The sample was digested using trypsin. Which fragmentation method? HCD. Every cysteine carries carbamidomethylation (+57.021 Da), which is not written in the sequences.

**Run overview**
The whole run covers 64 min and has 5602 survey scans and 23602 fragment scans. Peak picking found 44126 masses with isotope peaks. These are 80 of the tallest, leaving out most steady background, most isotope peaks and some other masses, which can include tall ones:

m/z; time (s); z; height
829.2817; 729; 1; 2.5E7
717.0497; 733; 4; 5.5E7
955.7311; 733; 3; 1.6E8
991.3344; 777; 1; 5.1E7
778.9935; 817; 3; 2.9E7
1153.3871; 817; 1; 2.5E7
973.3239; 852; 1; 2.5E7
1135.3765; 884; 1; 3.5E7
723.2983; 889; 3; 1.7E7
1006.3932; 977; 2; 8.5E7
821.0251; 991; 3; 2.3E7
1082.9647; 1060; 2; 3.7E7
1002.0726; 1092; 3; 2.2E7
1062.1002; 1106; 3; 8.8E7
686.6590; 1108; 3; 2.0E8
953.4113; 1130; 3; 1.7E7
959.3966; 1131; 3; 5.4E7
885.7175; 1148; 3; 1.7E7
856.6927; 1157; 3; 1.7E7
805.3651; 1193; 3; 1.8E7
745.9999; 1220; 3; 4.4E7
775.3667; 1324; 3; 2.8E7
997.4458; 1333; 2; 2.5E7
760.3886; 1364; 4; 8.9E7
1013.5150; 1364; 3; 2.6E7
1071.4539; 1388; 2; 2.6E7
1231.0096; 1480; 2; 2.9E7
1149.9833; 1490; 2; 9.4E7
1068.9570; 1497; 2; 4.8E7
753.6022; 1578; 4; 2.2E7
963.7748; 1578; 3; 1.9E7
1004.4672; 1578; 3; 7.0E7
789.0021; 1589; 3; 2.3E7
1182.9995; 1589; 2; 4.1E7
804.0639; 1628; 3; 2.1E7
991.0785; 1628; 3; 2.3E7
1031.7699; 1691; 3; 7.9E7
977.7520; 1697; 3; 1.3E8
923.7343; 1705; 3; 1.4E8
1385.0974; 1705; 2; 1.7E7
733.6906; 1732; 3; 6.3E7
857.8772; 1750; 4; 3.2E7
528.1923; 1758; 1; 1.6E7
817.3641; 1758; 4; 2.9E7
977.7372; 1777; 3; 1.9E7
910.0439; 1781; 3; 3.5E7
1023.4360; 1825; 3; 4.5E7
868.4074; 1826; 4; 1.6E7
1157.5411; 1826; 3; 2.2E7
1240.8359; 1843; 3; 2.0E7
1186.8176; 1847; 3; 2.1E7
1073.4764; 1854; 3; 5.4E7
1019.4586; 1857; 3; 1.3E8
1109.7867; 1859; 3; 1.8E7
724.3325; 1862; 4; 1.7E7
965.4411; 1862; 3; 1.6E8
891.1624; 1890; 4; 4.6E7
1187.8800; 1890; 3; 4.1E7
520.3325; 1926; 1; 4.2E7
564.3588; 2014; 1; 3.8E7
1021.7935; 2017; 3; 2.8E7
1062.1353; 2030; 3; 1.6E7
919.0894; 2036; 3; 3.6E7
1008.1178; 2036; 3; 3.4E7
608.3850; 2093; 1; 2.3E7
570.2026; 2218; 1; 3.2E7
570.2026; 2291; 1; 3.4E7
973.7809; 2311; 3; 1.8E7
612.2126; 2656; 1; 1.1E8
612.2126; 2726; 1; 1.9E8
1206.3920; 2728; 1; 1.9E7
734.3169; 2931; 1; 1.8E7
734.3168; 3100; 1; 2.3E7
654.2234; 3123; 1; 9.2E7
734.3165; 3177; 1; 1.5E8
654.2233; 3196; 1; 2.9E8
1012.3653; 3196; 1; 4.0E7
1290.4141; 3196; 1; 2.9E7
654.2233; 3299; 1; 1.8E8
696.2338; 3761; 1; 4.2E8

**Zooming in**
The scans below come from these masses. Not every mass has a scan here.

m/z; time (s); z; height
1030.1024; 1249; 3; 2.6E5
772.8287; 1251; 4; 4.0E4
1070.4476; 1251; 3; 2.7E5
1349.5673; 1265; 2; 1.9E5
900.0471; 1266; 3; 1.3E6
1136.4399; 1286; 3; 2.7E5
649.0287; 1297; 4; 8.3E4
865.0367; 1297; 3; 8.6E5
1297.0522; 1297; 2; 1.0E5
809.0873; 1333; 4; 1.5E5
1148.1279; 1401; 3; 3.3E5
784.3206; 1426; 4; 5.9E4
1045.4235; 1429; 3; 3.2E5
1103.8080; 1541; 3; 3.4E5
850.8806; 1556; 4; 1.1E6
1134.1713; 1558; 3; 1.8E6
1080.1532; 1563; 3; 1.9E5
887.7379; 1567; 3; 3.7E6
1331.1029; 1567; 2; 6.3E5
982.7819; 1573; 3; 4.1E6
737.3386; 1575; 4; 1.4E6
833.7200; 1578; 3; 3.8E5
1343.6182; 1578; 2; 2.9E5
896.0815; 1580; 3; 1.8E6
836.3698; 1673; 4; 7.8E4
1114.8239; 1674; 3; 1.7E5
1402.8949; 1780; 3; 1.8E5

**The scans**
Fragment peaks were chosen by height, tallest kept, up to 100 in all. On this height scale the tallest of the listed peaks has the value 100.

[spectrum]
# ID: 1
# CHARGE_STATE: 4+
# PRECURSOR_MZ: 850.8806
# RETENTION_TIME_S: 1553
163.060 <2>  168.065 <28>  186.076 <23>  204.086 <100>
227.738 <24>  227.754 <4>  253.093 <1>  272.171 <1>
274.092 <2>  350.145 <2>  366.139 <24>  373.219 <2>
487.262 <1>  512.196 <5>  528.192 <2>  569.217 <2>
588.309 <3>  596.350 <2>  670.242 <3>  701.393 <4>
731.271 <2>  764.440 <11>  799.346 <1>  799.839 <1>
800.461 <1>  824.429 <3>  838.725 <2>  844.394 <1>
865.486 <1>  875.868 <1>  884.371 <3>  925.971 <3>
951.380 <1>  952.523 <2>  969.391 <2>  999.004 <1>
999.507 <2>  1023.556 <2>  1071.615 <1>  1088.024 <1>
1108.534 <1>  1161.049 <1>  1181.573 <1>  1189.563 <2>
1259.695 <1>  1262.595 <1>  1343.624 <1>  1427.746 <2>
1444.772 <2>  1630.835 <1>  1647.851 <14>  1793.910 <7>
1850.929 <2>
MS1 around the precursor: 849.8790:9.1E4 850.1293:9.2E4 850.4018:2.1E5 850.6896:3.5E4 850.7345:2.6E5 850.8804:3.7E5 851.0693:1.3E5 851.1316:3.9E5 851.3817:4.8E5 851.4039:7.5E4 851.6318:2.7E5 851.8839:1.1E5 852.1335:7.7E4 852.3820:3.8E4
Best hit: ANSTGTLVITNPTR plus an N-glycan near 1956 Da; its composition is open
P(correct): 90%
Not ruled out: none in contention
Identified fragments: 373.219 is y3, 487.262 is y4, 588.309 is y5, 701.393 is y6, 800.461 is y7, 1071.615 is y10, 1259.695 is y12, 168.065 is HexNAc-2H2O oxonium, 186.076 is HexNAc-H2O oxonium, 204.086 is HexNAc oxonium, 366.139 is HexHexNAc oxonium, 512.196 is HexHexNAcFuc oxonium, 528.192 is Hex2HexNAc oxonium, 824.429 is Y1^2, 925.971 is Y2^2, 999.004 is Y2+Fuc^2, 1088.024 is Y4^2, 1444.772 is Y0, 1647.851 is Y1, 1793.910 is Y1+Fuc, 1850.929 is Y2, 999.507 is Y2+Fuc^2 13C

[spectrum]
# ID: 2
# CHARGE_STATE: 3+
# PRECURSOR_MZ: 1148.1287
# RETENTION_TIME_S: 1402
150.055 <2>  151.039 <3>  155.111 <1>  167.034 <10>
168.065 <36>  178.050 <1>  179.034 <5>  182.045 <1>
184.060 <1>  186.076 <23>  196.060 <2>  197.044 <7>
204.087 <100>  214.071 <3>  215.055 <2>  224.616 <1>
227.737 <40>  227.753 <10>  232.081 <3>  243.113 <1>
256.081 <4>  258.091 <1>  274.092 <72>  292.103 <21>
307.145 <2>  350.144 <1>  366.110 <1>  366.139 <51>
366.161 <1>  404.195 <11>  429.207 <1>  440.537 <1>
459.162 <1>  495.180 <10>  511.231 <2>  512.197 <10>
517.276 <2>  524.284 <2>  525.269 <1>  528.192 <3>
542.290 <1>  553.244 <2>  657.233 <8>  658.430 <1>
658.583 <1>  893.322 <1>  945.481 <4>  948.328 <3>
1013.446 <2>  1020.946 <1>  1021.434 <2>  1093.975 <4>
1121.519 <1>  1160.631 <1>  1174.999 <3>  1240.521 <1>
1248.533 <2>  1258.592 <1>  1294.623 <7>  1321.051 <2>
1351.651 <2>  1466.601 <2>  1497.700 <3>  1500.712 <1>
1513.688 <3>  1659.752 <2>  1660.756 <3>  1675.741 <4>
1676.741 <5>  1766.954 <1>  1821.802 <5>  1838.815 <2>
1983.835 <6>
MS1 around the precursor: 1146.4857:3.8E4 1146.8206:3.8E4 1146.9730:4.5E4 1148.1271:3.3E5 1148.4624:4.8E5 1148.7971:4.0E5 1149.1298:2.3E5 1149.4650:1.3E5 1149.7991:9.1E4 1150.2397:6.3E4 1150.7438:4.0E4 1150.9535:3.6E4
Best hit: GGNVTLPCK carrying about 2497 Da of N-glycan of unsettled composition
P(correct): 90%
Not ruled out: none in contention
Identified fragments: 307.145 is y2, 404.195 is y3, 517.276 is y4, 429.207 is b5, 542.290 is b6, 524.284 is b6-H2O, 525.269 is b6-NH3, 168.065 is HexNAc-2H2O oxonium, 186.076 is HexNAc-H2O oxonium, 204.087 is HexNAc oxonium, 274.092 is NeuAc-H2O oxonium, 292.103 is NeuAc oxonium, 366.139 is HexHexNAc oxonium, 512.197 is HexHexNAcFuc oxonium, 528.192 is Hex2HexNAc oxonium, 657.233 is HexHexNAcNeuAc oxonium, 945.481 is Y0, 1294.623 is Y1+Fuc, 1351.651 is Y2, 1497.700 is Y2+Fuc, 1513.688 is Y3, 1675.741 is Y4, 258.091 is int(PC), 1676.741 is Y4 13C

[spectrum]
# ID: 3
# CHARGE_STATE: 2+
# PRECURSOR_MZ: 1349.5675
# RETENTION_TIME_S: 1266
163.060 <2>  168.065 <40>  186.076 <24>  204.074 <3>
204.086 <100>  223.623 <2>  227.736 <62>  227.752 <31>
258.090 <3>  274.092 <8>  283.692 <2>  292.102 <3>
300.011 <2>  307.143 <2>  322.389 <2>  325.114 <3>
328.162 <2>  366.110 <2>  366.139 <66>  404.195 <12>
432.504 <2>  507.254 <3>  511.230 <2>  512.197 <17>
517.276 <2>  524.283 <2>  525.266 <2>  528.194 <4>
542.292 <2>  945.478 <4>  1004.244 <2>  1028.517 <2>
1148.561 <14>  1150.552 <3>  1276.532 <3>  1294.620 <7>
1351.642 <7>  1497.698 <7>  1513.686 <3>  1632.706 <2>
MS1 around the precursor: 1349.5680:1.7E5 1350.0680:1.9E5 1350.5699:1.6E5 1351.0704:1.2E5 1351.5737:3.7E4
Best hit: GGNVTLPCK with an N-glycan of about 1753 Da, composition not settled
P(correct): 90%
Not ruled out: none in contention
Identified fragments: 307.143 is y2, 404.195 is y3, 517.276 is y4, 328.162 is b4, 542.292 is b6, 524.283 is b6-H2O, 525.266 is b6-NH3, 168.065 is HexNAc-2H2O oxonium, 186.076 is HexNAc-H2O oxonium, 204.086 is HexNAc oxonium, 366.139 is HexHexNAc oxonium, 512.197 is HexHexNAcFuc oxonium, 528.194 is Hex2HexNAc oxonium, 945.478 is Y0, 1148.561 is Y1, 1294.620 is Y1+Fuc, 1351.642 is Y2, 1497.698 is Y2+Fuc, 1513.686 is Y3, 258.090 is int(PC)

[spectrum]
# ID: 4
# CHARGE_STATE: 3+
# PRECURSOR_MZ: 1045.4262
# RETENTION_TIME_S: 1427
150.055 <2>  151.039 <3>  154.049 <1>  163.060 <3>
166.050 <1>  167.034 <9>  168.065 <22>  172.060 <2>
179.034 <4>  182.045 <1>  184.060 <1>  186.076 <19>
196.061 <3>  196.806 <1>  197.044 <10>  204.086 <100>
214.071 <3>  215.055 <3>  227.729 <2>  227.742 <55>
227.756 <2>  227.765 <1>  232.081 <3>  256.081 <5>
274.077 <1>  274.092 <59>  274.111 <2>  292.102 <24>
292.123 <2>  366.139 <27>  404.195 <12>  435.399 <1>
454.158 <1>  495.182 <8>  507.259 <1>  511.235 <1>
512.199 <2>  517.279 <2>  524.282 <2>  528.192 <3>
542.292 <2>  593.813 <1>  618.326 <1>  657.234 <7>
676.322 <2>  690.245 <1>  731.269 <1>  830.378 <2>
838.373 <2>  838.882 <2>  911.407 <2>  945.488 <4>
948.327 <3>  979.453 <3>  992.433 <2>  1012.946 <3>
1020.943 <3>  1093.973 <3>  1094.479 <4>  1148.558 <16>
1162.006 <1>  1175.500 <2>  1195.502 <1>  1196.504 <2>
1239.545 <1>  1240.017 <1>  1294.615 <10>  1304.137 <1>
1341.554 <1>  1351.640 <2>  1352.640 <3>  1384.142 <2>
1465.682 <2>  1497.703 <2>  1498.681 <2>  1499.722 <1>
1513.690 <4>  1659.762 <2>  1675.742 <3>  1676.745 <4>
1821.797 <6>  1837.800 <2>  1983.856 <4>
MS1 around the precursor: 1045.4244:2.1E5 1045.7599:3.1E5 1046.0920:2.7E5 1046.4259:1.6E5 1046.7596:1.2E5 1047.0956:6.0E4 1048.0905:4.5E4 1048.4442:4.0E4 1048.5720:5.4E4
Best hit: GGN(+2188.78)VTLPCK
P(correct): 90%
Not ruled out: none in contention
Identified fragments: 404.195 is y3, 517.279 is y4, 618.326 is y5, 542.292 is b6, 524.282 is b6-H2O, 168.065 is HexNAc-2H2O oxonium, 186.076 is HexNAc-H2O oxonium, 204.086 is HexNAc oxonium, 274.092 is NeuAc-H2O oxonium, 292.102 is NeuAc oxonium, 366.139 is HexHexNAc oxonium, 512.199 is HexHexNAcFuc oxonium, 528.192 is Hex2HexNAc oxonium, 657.234 is HexHexNAcNeuAc oxonium, 676.322 is Y2^2, 838.373 is Y4^2, 945.488 is Y0, 1148.558 is Y1, 1294.615 is Y1+Fuc, 1351.640 is Y2, 1497.703 is Y2+Fuc, 1513.690 is Y3, 1675.742 is Y4, 1837.800 is Y5, 838.882 is Y4^2 13C, 1352.640 is Y2 13C, 1676.745 is Y4 13C

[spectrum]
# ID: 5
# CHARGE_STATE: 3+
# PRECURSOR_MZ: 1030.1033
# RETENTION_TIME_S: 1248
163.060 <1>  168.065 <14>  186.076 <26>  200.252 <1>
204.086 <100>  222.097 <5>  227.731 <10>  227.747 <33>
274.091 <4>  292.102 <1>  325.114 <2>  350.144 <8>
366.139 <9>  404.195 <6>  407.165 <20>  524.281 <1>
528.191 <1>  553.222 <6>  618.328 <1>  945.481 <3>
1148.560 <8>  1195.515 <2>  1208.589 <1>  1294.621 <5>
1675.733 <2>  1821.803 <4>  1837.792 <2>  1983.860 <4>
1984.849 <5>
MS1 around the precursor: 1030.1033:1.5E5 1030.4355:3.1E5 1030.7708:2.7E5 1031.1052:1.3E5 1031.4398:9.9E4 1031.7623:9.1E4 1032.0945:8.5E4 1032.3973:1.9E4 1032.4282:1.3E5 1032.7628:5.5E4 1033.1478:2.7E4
Best hit: GGNVTLPCK carrying about 2143 Da of N-glycan of unsettled composition
P(correct): 90%
Not ruled out: none in contention
Identified fragments: 404.195 is y3, 618.328 is y5, 524.281 is b6-H2O, 168.065 is HexNAc-2H2O oxonium, 186.076 is HexNAc-H2O oxonium, 204.086 is HexNAc oxonium, 366.139 is HexHexNAc oxonium, 528.191 is Hex2HexNAc oxonium, 945.481 is Y0, 1148.560 is Y1, 1294.621 is Y1+Fuc, 1675.733 is Y4, 1837.792 is Y5

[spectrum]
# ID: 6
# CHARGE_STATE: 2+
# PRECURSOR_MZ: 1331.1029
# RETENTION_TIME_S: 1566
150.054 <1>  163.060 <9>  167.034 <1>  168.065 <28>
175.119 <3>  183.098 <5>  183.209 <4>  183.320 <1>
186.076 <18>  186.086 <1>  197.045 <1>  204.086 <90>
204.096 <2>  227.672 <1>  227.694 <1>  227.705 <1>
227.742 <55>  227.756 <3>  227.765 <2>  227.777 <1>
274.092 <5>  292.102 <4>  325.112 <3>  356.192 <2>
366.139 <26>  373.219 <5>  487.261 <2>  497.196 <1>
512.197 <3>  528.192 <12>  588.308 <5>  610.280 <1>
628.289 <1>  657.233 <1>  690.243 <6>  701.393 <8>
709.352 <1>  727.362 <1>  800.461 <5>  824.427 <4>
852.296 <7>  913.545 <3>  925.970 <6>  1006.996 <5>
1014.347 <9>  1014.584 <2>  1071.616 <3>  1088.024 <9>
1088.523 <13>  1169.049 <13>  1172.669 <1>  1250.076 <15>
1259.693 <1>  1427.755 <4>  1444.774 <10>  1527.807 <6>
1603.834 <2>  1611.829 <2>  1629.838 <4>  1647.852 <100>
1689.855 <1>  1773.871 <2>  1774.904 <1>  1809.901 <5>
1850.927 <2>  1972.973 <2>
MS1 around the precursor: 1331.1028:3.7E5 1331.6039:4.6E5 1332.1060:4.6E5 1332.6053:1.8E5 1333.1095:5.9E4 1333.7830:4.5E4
Best hit: ANSTGTLVITNPTR, glycosylated (about 1216 Da of glycan, composition uncertain)
P(correct): 90%
Not ruled out: none in contention
Identified fragments: 175.119 is y1, 373.219 is y3, 487.261 is y4, 588.308 is y5, 701.393 is y6, 800.461 is y7, 913.545 is y8, 1014.584 is y9, 1071.616 is y10, 1172.669 is y11, 1259.693 is y12, 186.086 is b2, 356.192 is y3-NH3, 628.289 is b7-NH3, 727.362 is b8-NH3, 168.065 is HexNAc-2H2O oxonium, 186.076 is HexNAc-H2O oxonium, 204.086 is HexNAc oxonium, 366.139 is HexHexNAc oxonium, 528.192 is Hex2HexNAc oxonium, 824.427 is Y1^2, 925.970 is Y2^2, 1006.996 is Y3^2, 1088.024 is Y4^2, 1169.049 is Y5^2, 1444.774 is Y0, 1647.852 is Y1, 1850.927 is Y2, 1088.523 is Y4^2 13C

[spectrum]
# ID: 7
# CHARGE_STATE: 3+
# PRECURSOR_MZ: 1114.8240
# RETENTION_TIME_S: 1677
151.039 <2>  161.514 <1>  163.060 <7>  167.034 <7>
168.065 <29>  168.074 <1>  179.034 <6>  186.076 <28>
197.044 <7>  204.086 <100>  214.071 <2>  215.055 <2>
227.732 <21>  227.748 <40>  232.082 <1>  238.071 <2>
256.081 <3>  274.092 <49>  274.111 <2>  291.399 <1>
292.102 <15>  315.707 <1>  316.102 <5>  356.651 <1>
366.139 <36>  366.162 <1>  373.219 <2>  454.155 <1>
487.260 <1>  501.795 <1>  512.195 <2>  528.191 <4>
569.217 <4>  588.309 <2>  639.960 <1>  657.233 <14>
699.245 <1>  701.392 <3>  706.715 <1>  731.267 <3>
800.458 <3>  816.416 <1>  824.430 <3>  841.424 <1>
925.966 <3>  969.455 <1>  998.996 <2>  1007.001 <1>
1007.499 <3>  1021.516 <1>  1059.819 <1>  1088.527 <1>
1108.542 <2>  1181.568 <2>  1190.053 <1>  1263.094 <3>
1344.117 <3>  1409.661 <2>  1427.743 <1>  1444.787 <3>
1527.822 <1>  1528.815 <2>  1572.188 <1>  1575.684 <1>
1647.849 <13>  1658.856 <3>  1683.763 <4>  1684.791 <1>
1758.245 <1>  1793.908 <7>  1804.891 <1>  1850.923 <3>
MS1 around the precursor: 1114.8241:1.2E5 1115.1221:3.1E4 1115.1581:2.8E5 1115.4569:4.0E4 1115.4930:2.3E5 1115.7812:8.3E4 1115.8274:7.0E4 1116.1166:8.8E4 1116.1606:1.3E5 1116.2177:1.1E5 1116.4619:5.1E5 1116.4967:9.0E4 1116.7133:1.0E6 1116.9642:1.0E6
Best hit: AN(+1897.68)STGTLVITNPTR
P(correct): 90%
Not ruled out: none in contention
Identified fragments: 373.219 is y3, 487.260 is y4, 588.309 is y5, 701.392 is y6, 800.458 is y7, 168.074 is b2-H2O, 168.065 is HexNAc-2H2O oxonium, 186.076 is HexNAc-H2O oxonium, 204.086 is HexNAc oxonium, 274.092 is NeuAc-H2O oxonium, 292.102 is NeuAc oxonium, 366.139 is HexHexNAc oxonium, 512.195 is HexHexNAcFuc oxonium, 528.191 is Hex2HexNAc oxonium, 657.233 is HexHexNAcNeuAc oxonium, 824.430 is Y1^2, 925.966 is Y2^2, 998.996 is Y2+Fuc^2, 1007.001 is Y3^2, 1444.787 is Y0, 1647.849 is Y1, 1793.908 is Y1+Fuc, 1850.923 is Y2, 1007.499 is Y3^2 13C

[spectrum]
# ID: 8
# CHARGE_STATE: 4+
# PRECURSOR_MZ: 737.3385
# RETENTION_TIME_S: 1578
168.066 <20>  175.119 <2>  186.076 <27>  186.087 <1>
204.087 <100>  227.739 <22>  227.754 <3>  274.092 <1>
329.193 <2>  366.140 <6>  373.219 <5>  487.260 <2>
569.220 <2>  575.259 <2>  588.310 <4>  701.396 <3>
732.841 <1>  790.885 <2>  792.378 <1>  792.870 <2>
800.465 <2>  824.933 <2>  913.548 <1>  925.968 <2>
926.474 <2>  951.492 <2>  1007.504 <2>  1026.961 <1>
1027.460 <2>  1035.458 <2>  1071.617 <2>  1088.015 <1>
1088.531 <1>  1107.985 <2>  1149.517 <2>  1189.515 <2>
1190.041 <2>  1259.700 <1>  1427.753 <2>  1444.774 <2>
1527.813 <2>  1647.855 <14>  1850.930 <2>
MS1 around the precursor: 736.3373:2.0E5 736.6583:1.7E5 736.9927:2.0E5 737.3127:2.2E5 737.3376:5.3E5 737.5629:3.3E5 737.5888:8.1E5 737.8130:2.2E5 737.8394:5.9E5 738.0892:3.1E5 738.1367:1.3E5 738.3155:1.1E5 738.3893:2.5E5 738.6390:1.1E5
Best hit: AN(+1501.56)STGTLVITNPTR
P(correct): 90%
Not ruled out: none in contention
Identified fragments: 175.119 is y1, 373.219 is y3, 487.260 is y4, 588.310 is y5, 701.396 is y6, 800.465 is y7, 913.548 is y8, 1071.617 is y10, 1259.700 is y12, 186.087 is b2, 168.066 is HexNAc-2H2O oxonium, 186.076 is HexNAc-H2O oxonium, 204.087 is HexNAc oxonium, 366.140 is HexHexNAc oxonium, 925.968 is Y2^2, 1088.015 is Y4^2, 1444.774 is Y0, 1647.855 is Y1, 1850.930 is Y2, 926.474 is Y2^2 13C

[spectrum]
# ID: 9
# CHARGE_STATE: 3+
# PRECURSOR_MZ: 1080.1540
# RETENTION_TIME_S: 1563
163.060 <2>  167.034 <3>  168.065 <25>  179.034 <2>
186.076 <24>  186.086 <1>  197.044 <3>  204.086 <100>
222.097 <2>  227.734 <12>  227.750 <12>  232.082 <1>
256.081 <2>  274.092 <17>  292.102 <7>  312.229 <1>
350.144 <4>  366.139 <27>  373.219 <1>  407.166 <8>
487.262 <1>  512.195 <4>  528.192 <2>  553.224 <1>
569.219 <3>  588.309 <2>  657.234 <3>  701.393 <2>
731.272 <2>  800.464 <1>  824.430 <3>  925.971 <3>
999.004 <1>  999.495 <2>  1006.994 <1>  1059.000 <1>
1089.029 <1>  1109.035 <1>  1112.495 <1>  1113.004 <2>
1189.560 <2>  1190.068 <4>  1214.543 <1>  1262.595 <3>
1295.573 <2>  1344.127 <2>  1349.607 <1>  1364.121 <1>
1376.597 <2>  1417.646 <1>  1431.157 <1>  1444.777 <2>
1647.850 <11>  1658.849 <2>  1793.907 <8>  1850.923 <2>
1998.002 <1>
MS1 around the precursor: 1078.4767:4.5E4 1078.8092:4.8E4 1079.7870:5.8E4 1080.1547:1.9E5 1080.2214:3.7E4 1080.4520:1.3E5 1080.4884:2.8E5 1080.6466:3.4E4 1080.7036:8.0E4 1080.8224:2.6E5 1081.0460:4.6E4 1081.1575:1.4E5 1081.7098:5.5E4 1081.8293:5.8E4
Best hit: ANSTGTLVITNPTR plus an N-glycan near 1794 Da; its composition is open
P(correct): 90%
Not ruled out: none in contention
Identified fragments: 373.219 is y3, 487.262 is y4, 588.309 is y5, 701.393 is y6, 800.464 is y7, 186.086 is b2, 168.065 is HexNAc-2H2O oxonium, 186.076 is HexNAc-H2O oxonium, 204.086 is HexNAc oxonium, 366.139 is HexHexNAc oxonium, 512.195 is HexHexNAcFuc oxonium, 528.192 is Hex2HexNAc oxonium, 824.430 is Y1^2, 925.971 is Y2^2, 999.004 is Y2+Fuc^2, 1006.994 is Y3^2, 1444.777 is Y0, 1647.850 is Y1, 1793.907 is Y1+Fuc, 1850.923 is Y2

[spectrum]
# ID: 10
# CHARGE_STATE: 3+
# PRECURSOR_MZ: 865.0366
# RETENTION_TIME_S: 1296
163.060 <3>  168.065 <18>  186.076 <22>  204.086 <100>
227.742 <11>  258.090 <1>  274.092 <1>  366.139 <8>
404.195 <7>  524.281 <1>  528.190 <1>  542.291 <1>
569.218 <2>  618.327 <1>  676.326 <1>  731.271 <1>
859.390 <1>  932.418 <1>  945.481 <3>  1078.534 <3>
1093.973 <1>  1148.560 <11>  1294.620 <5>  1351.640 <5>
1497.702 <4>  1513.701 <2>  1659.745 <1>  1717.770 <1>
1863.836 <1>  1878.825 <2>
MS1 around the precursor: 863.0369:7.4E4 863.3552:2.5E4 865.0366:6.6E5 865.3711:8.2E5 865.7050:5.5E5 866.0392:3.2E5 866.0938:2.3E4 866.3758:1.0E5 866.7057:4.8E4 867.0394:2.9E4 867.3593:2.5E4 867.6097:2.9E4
Best hit: GGN(+1647.61)VTLPCK
P(correct): 90%
Not ruled out: none in contention
Identified fragments: 404.195 is y3, 618.327 is y5, 542.291 is b6, 524.281 is b6-H2O, 168.065 is HexNAc-2H2O oxonium, 186.076 is HexNAc-H2O oxonium, 204.086 is HexNAc oxonium, 366.139 is HexHexNAc oxonium, 528.190 is Hex2HexNAc oxonium, 676.326 is Y2^2, 945.481 is Y0, 1148.560 is Y1, 1294.620 is Y1+Fuc, 1351.640 is Y2, 1497.702 is Y2+Fuc, 1513.701 is Y3, 258.090 is int(PC)

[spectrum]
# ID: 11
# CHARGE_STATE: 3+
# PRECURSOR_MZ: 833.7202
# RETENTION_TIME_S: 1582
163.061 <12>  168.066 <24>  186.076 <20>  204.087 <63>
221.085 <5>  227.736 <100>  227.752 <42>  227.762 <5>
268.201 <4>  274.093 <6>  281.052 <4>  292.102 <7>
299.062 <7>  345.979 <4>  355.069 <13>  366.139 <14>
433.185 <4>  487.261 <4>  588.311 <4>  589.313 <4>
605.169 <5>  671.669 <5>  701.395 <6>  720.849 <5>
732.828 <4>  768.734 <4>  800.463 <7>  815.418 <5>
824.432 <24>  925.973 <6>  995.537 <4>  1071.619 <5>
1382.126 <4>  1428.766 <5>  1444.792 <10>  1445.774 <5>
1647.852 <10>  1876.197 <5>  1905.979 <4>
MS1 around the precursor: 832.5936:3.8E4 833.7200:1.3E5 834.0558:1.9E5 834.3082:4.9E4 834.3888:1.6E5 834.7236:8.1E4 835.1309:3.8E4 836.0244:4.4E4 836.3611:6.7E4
Best hit: ANSTGTLVITNPTR plus an N-glycan near 1054 Da; its composition is open
P(correct): 90%
Not ruled out: none in contention
Identified fragments: 487.261 is y4, 588.311 is y5, 701.395 is y6, 800.463 is y7, 1071.619 is y10, 168.066 is HexNAc-2H2O oxonium, 186.076 is HexNAc-H2O oxonium, 204.087 is HexNAc oxonium, 366.139 is HexHexNAc oxonium, 671.669 is Y3^3, 824.432 is Y1^2, 925.973 is Y2^2, 1647.852 is Y1

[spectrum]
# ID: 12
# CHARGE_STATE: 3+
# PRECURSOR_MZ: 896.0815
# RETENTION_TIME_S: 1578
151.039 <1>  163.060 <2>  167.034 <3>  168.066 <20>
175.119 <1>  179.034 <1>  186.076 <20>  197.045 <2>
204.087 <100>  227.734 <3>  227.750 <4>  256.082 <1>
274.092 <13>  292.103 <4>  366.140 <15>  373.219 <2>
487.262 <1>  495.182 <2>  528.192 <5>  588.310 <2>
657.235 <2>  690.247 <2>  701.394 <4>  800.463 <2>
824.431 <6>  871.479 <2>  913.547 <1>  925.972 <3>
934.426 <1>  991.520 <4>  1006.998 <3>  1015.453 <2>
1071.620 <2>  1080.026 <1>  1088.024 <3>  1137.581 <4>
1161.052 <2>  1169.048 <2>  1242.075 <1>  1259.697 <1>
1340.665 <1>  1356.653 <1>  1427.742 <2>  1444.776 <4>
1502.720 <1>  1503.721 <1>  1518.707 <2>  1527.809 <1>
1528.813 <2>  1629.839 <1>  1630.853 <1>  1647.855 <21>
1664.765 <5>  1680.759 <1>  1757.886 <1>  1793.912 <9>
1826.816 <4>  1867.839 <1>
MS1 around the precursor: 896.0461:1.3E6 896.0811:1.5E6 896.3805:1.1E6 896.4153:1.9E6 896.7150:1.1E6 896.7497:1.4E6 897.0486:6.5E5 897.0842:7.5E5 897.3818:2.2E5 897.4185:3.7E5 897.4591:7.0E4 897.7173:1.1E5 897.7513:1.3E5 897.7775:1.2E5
Best hit: ANSTGTLVITNPTR carrying about 1241 Da of N-glycan of unsettled composition
P(correct): 90%
Not ruled out: none in contention
Identified fragments: 175.119 is y1, 373.219 is y3, 487.262 is y4, 588.310 is y5, 701.394 is y6, 800.463 is y7, 913.547 is y8, 1071.620 is y10, 1259.697 is y12, 168.066 is HexNAc-2H2O oxonium, 186.076 is HexNAc-H2O oxonium, 204.087 is HexNAc oxonium, 366.140 is HexHexNAc oxonium, 528.192 is Hex2HexNAc oxonium, 824.431 is Y1^2, 925.972 is Y2^2, 1006.998 is Y3^2, 1088.024 is Y4^2, 1169.048 is Y5^2, 1444.776 is Y0, 1647.855 is Y1, 1793.912 is Y1+Fuc

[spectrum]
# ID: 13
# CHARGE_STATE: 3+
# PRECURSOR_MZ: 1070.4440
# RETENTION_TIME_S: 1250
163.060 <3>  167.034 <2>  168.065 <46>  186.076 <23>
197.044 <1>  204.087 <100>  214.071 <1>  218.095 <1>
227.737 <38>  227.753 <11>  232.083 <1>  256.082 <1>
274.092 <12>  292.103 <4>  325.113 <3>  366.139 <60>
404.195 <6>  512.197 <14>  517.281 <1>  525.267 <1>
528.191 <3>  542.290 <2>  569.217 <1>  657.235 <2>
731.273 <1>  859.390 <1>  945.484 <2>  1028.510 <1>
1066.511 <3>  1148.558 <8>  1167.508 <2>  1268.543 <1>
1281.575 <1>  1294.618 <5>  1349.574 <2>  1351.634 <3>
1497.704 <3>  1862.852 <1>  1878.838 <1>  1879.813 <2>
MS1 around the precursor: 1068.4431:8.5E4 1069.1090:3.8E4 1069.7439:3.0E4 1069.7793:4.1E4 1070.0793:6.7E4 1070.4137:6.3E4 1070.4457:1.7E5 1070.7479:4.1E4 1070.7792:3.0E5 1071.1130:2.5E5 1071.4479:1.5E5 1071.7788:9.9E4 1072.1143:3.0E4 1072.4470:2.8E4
Best hit: GGN(+2262.81)VTLPCK via the M+1 peak
P(correct): 90%
Not ruled out: none in contention
Identified fragments: 404.195 is y3, 517.281 is y4, 542.290 is b6, 525.267 is b6-NH3, 168.065 is HexNAc-2H2O oxonium, 186.076 is HexNAc-H2O oxonium, 204.087 is HexNAc oxonium, 274.092 is NeuAc-H2O oxonium, 292.103 is NeuAc oxonium, 366.139 is HexHexNAc oxonium, 512.197 is HexHexNAcFuc oxonium, 528.191 is Hex2HexNAc oxonium, 657.235 is HexHexNAcNeuAc oxonium, 945.484 is Y0, 1148.558 is Y1, 1294.618 is Y1+Fuc, 1351.634 is Y2, 1497.704 is Y2+Fuc

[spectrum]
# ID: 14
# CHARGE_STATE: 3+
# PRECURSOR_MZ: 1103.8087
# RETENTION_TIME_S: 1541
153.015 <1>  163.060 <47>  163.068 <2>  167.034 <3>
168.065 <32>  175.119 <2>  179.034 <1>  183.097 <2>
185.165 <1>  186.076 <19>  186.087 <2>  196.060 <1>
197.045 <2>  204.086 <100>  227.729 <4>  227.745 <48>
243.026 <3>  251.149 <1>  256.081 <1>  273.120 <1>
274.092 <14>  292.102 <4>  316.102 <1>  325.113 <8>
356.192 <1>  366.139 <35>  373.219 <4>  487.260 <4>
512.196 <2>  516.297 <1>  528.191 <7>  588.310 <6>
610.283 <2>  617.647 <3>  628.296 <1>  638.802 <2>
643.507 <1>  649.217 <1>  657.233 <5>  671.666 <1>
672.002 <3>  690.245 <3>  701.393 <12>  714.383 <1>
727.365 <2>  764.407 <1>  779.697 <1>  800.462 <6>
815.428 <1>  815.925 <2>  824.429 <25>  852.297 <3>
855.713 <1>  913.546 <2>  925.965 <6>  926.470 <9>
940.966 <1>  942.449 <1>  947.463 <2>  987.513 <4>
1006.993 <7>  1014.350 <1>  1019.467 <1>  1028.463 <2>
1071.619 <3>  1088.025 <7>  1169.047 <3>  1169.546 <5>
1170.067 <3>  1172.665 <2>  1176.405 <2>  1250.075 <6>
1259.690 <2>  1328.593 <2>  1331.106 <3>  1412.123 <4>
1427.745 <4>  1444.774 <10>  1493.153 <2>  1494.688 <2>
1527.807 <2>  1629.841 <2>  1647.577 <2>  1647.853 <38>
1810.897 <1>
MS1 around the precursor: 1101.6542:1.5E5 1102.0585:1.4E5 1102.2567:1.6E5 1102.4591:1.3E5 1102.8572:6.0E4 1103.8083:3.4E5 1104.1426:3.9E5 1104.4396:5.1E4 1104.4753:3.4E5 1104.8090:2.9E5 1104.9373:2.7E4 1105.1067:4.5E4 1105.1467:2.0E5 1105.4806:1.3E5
Best hit: ANSTGTLVITNPTR, glycosylated (about 1865 Da of glycan, composition uncertain)
P(correct): 90%
Not ruled out: none in contention
Identified fragments: 175.119 is y1, 373.219 is y3, 487.260 is y4, 588.310 is y5, 701.393 is y6, 800.462 is y7, 913.546 is y8, 1071.619 is y10, 1172.665 is y11, 1259.690 is y12, 186.087 is b2, 273.120 is b3, 356.192 is y3-NH3, 628.296 is b7-NH3, 727.365 is b8-NH3, 168.065 is HexNAc-2H2O oxonium, 186.076 is HexNAc-H2O oxonium, 204.086 is HexNAc oxonium, 366.139 is HexHexNAc oxonium, 528.191 is Hex2HexNAc oxonium, 617.647 is Y2^3, 671.666 is Y3^3, 779.697 is Y5^3, 824.429 is Y1^2, 925.965 is Y2^2, 1006.993 is Y3^2, 1088.025 is Y4^2, 1169.047 is Y5^2, 1444.774 is Y0, 1647.853 is Y1, 672.002 is Y3^3 13C, 926.470 is Y2^2 13C, 1169.546 is Y5^2 13C

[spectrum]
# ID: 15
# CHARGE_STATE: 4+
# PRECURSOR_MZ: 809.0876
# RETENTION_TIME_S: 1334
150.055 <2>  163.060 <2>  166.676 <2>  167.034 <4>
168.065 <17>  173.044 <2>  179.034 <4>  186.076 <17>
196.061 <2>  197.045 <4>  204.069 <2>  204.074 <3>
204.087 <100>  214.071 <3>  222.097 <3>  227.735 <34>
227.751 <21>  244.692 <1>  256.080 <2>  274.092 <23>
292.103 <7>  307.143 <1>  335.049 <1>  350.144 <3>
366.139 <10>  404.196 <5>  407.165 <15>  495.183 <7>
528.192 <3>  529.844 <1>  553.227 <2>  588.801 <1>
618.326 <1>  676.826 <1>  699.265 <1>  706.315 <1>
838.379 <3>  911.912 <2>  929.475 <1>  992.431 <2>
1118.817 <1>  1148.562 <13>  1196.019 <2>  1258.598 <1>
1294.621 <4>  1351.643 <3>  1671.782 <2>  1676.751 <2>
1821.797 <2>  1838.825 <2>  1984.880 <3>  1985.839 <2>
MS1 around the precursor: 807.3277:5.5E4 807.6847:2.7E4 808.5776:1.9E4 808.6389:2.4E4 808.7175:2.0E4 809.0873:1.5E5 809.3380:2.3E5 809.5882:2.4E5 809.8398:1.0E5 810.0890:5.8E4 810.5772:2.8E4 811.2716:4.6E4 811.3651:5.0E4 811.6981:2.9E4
Best hit: GGNVTLPCK plus an N-glycan near 2288 Da; its composition is open
P(correct): 90%
Not ruled out: none in contention
Identified fragments: 307.143 is y2, 404.196 is y3, 618.326 is y5, 168.065 is HexNAc-2H2O oxonium, 186.076 is HexNAc-H2O oxonium, 204.087 is HexNAc oxonium, 274.092 is NeuAc-H2O oxonium, 292.103 is NeuAc oxonium, 366.139 is HexHexNAc oxonium, 528.192 is Hex2HexNAc oxonium, 838.379 is Y4^2, 1148.562 is Y1, 1294.621 is Y1+Fuc, 1351.643 is Y2

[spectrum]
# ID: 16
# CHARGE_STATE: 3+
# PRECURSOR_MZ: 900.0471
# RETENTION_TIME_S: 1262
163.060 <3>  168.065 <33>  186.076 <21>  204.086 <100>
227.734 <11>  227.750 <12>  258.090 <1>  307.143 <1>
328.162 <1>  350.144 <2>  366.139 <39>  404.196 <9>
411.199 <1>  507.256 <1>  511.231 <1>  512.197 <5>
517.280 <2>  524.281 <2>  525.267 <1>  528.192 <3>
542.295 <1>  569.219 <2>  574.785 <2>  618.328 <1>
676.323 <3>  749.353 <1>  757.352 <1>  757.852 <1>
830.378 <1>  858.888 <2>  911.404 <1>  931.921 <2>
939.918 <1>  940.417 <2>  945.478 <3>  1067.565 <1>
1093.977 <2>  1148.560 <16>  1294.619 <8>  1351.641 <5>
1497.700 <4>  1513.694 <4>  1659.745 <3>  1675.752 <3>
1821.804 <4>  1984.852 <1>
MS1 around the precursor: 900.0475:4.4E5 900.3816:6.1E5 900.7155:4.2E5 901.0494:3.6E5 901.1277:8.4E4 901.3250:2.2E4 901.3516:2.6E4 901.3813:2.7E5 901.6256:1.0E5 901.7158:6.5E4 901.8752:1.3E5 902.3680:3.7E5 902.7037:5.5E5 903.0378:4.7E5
Best hit: GGNVTLPCK, glycosylated (about 1753 Da of glycan, composition uncertain)
P(correct): 90%
Not ruled out: none in contention
Identified fragments: 307.143 is y2, 404.196 is y3, 517.280 is y4, 618.328 is y5, 328.162 is b4, 542.295 is b6, 411.199 is b5-H2O, 524.281 is b6-H2O, 525.267 is b6-NH3, 168.065 is HexNAc-2H2O oxonium, 186.076 is HexNAc-H2O oxonium, 204.086 is HexNAc oxonium, 366.139 is HexHexNAc oxonium, 512.197 is HexHexNAcFuc oxonium, 528.192 is Hex2HexNAc oxonium, 574.785 is Y1^2, 676.323 is Y2^2, 749.353 is Y2+Fuc^2, 757.352 is Y3^2, 945.478 is Y0, 1148.560 is Y1, 1294.619 is Y1+Fuc, 1351.641 is Y2, 1497.700 is Y2+Fuc, 1513.694 is Y3, 1675.752 is Y4, 258.090 is int(PC), 757.852 is Y3^2 13C

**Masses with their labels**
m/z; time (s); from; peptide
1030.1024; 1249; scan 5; GGNVTLPCK, glycosylated (about 2143 Da of glycan, composition uncertain)
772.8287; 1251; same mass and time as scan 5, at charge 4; GGNVTLPCK, glycosylated (about 2143 Da of glycan, composition uncertain)
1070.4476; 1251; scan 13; GGN(+2262.81)VTLPCK via the M+1 peak
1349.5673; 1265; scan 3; GGNVTLPCK with an N-glycan of about 1753 Da, composition not settled
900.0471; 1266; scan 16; GGNVTLPCK, glycosylated (about 1753 Da of glycan, composition uncertain)
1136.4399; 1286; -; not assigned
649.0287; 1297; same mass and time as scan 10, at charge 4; GGN(+1647.61)VTLPCK
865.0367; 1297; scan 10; GGN(+1647.61)VTLPCK
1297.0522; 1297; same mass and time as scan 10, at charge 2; GGN(+1647.61)VTLPCK
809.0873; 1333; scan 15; GGNVTLPCK carrying about 2288 Da of N-glycan of unsettled composition
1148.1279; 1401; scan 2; GGNVTLPCK carrying about 2497 Da of N-glycan of unsettled composition
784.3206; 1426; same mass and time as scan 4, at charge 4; GGN(+2188.78)VTLPCK
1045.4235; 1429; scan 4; GGN(+2188.78)VTLPCK
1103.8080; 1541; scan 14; ANSTGTLVITNPTR, glycosylated (about 1865 Da of glycan, composition uncertain)
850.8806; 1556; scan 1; ANSTGTLVITNPTR plus an N-glycan near 1956 Da; its composition is open
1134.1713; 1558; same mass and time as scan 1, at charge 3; ANSTGTLVITNPTR plus an N-glycan near 1956 Da; its composition is open
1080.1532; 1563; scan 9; ANSTGTLVITNPTR plus an N-glycan near 1794 Da; its composition is open
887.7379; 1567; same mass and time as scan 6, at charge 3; ANSTGTLVITNPTR carrying about 1216 Da of N-glycan of unsettled composition
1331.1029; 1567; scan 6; ANSTGTLVITNPTR with an N-glycan of about 1216 Da, composition not settled
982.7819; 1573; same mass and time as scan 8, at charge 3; AN(+1501.56)STGTLVITNPTR
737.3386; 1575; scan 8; AN(+1501.56)STGTLVITNPTR
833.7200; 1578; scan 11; ANSTGTLVITNPTR carrying about 1054 Da of N-glycan of unsettled composition
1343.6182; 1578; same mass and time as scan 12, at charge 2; ANSTGTLVITNPTR with an N-glycan of about 1241 Da, composition not settled
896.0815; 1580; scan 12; ANSTGTLVITNPTR plus an N-glycan near 1241 Da; its composition is open
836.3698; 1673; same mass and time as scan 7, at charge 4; AN(+1897.68)STGTLVITNPTR
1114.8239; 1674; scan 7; AN(+1897.68)STGTLVITNPTR
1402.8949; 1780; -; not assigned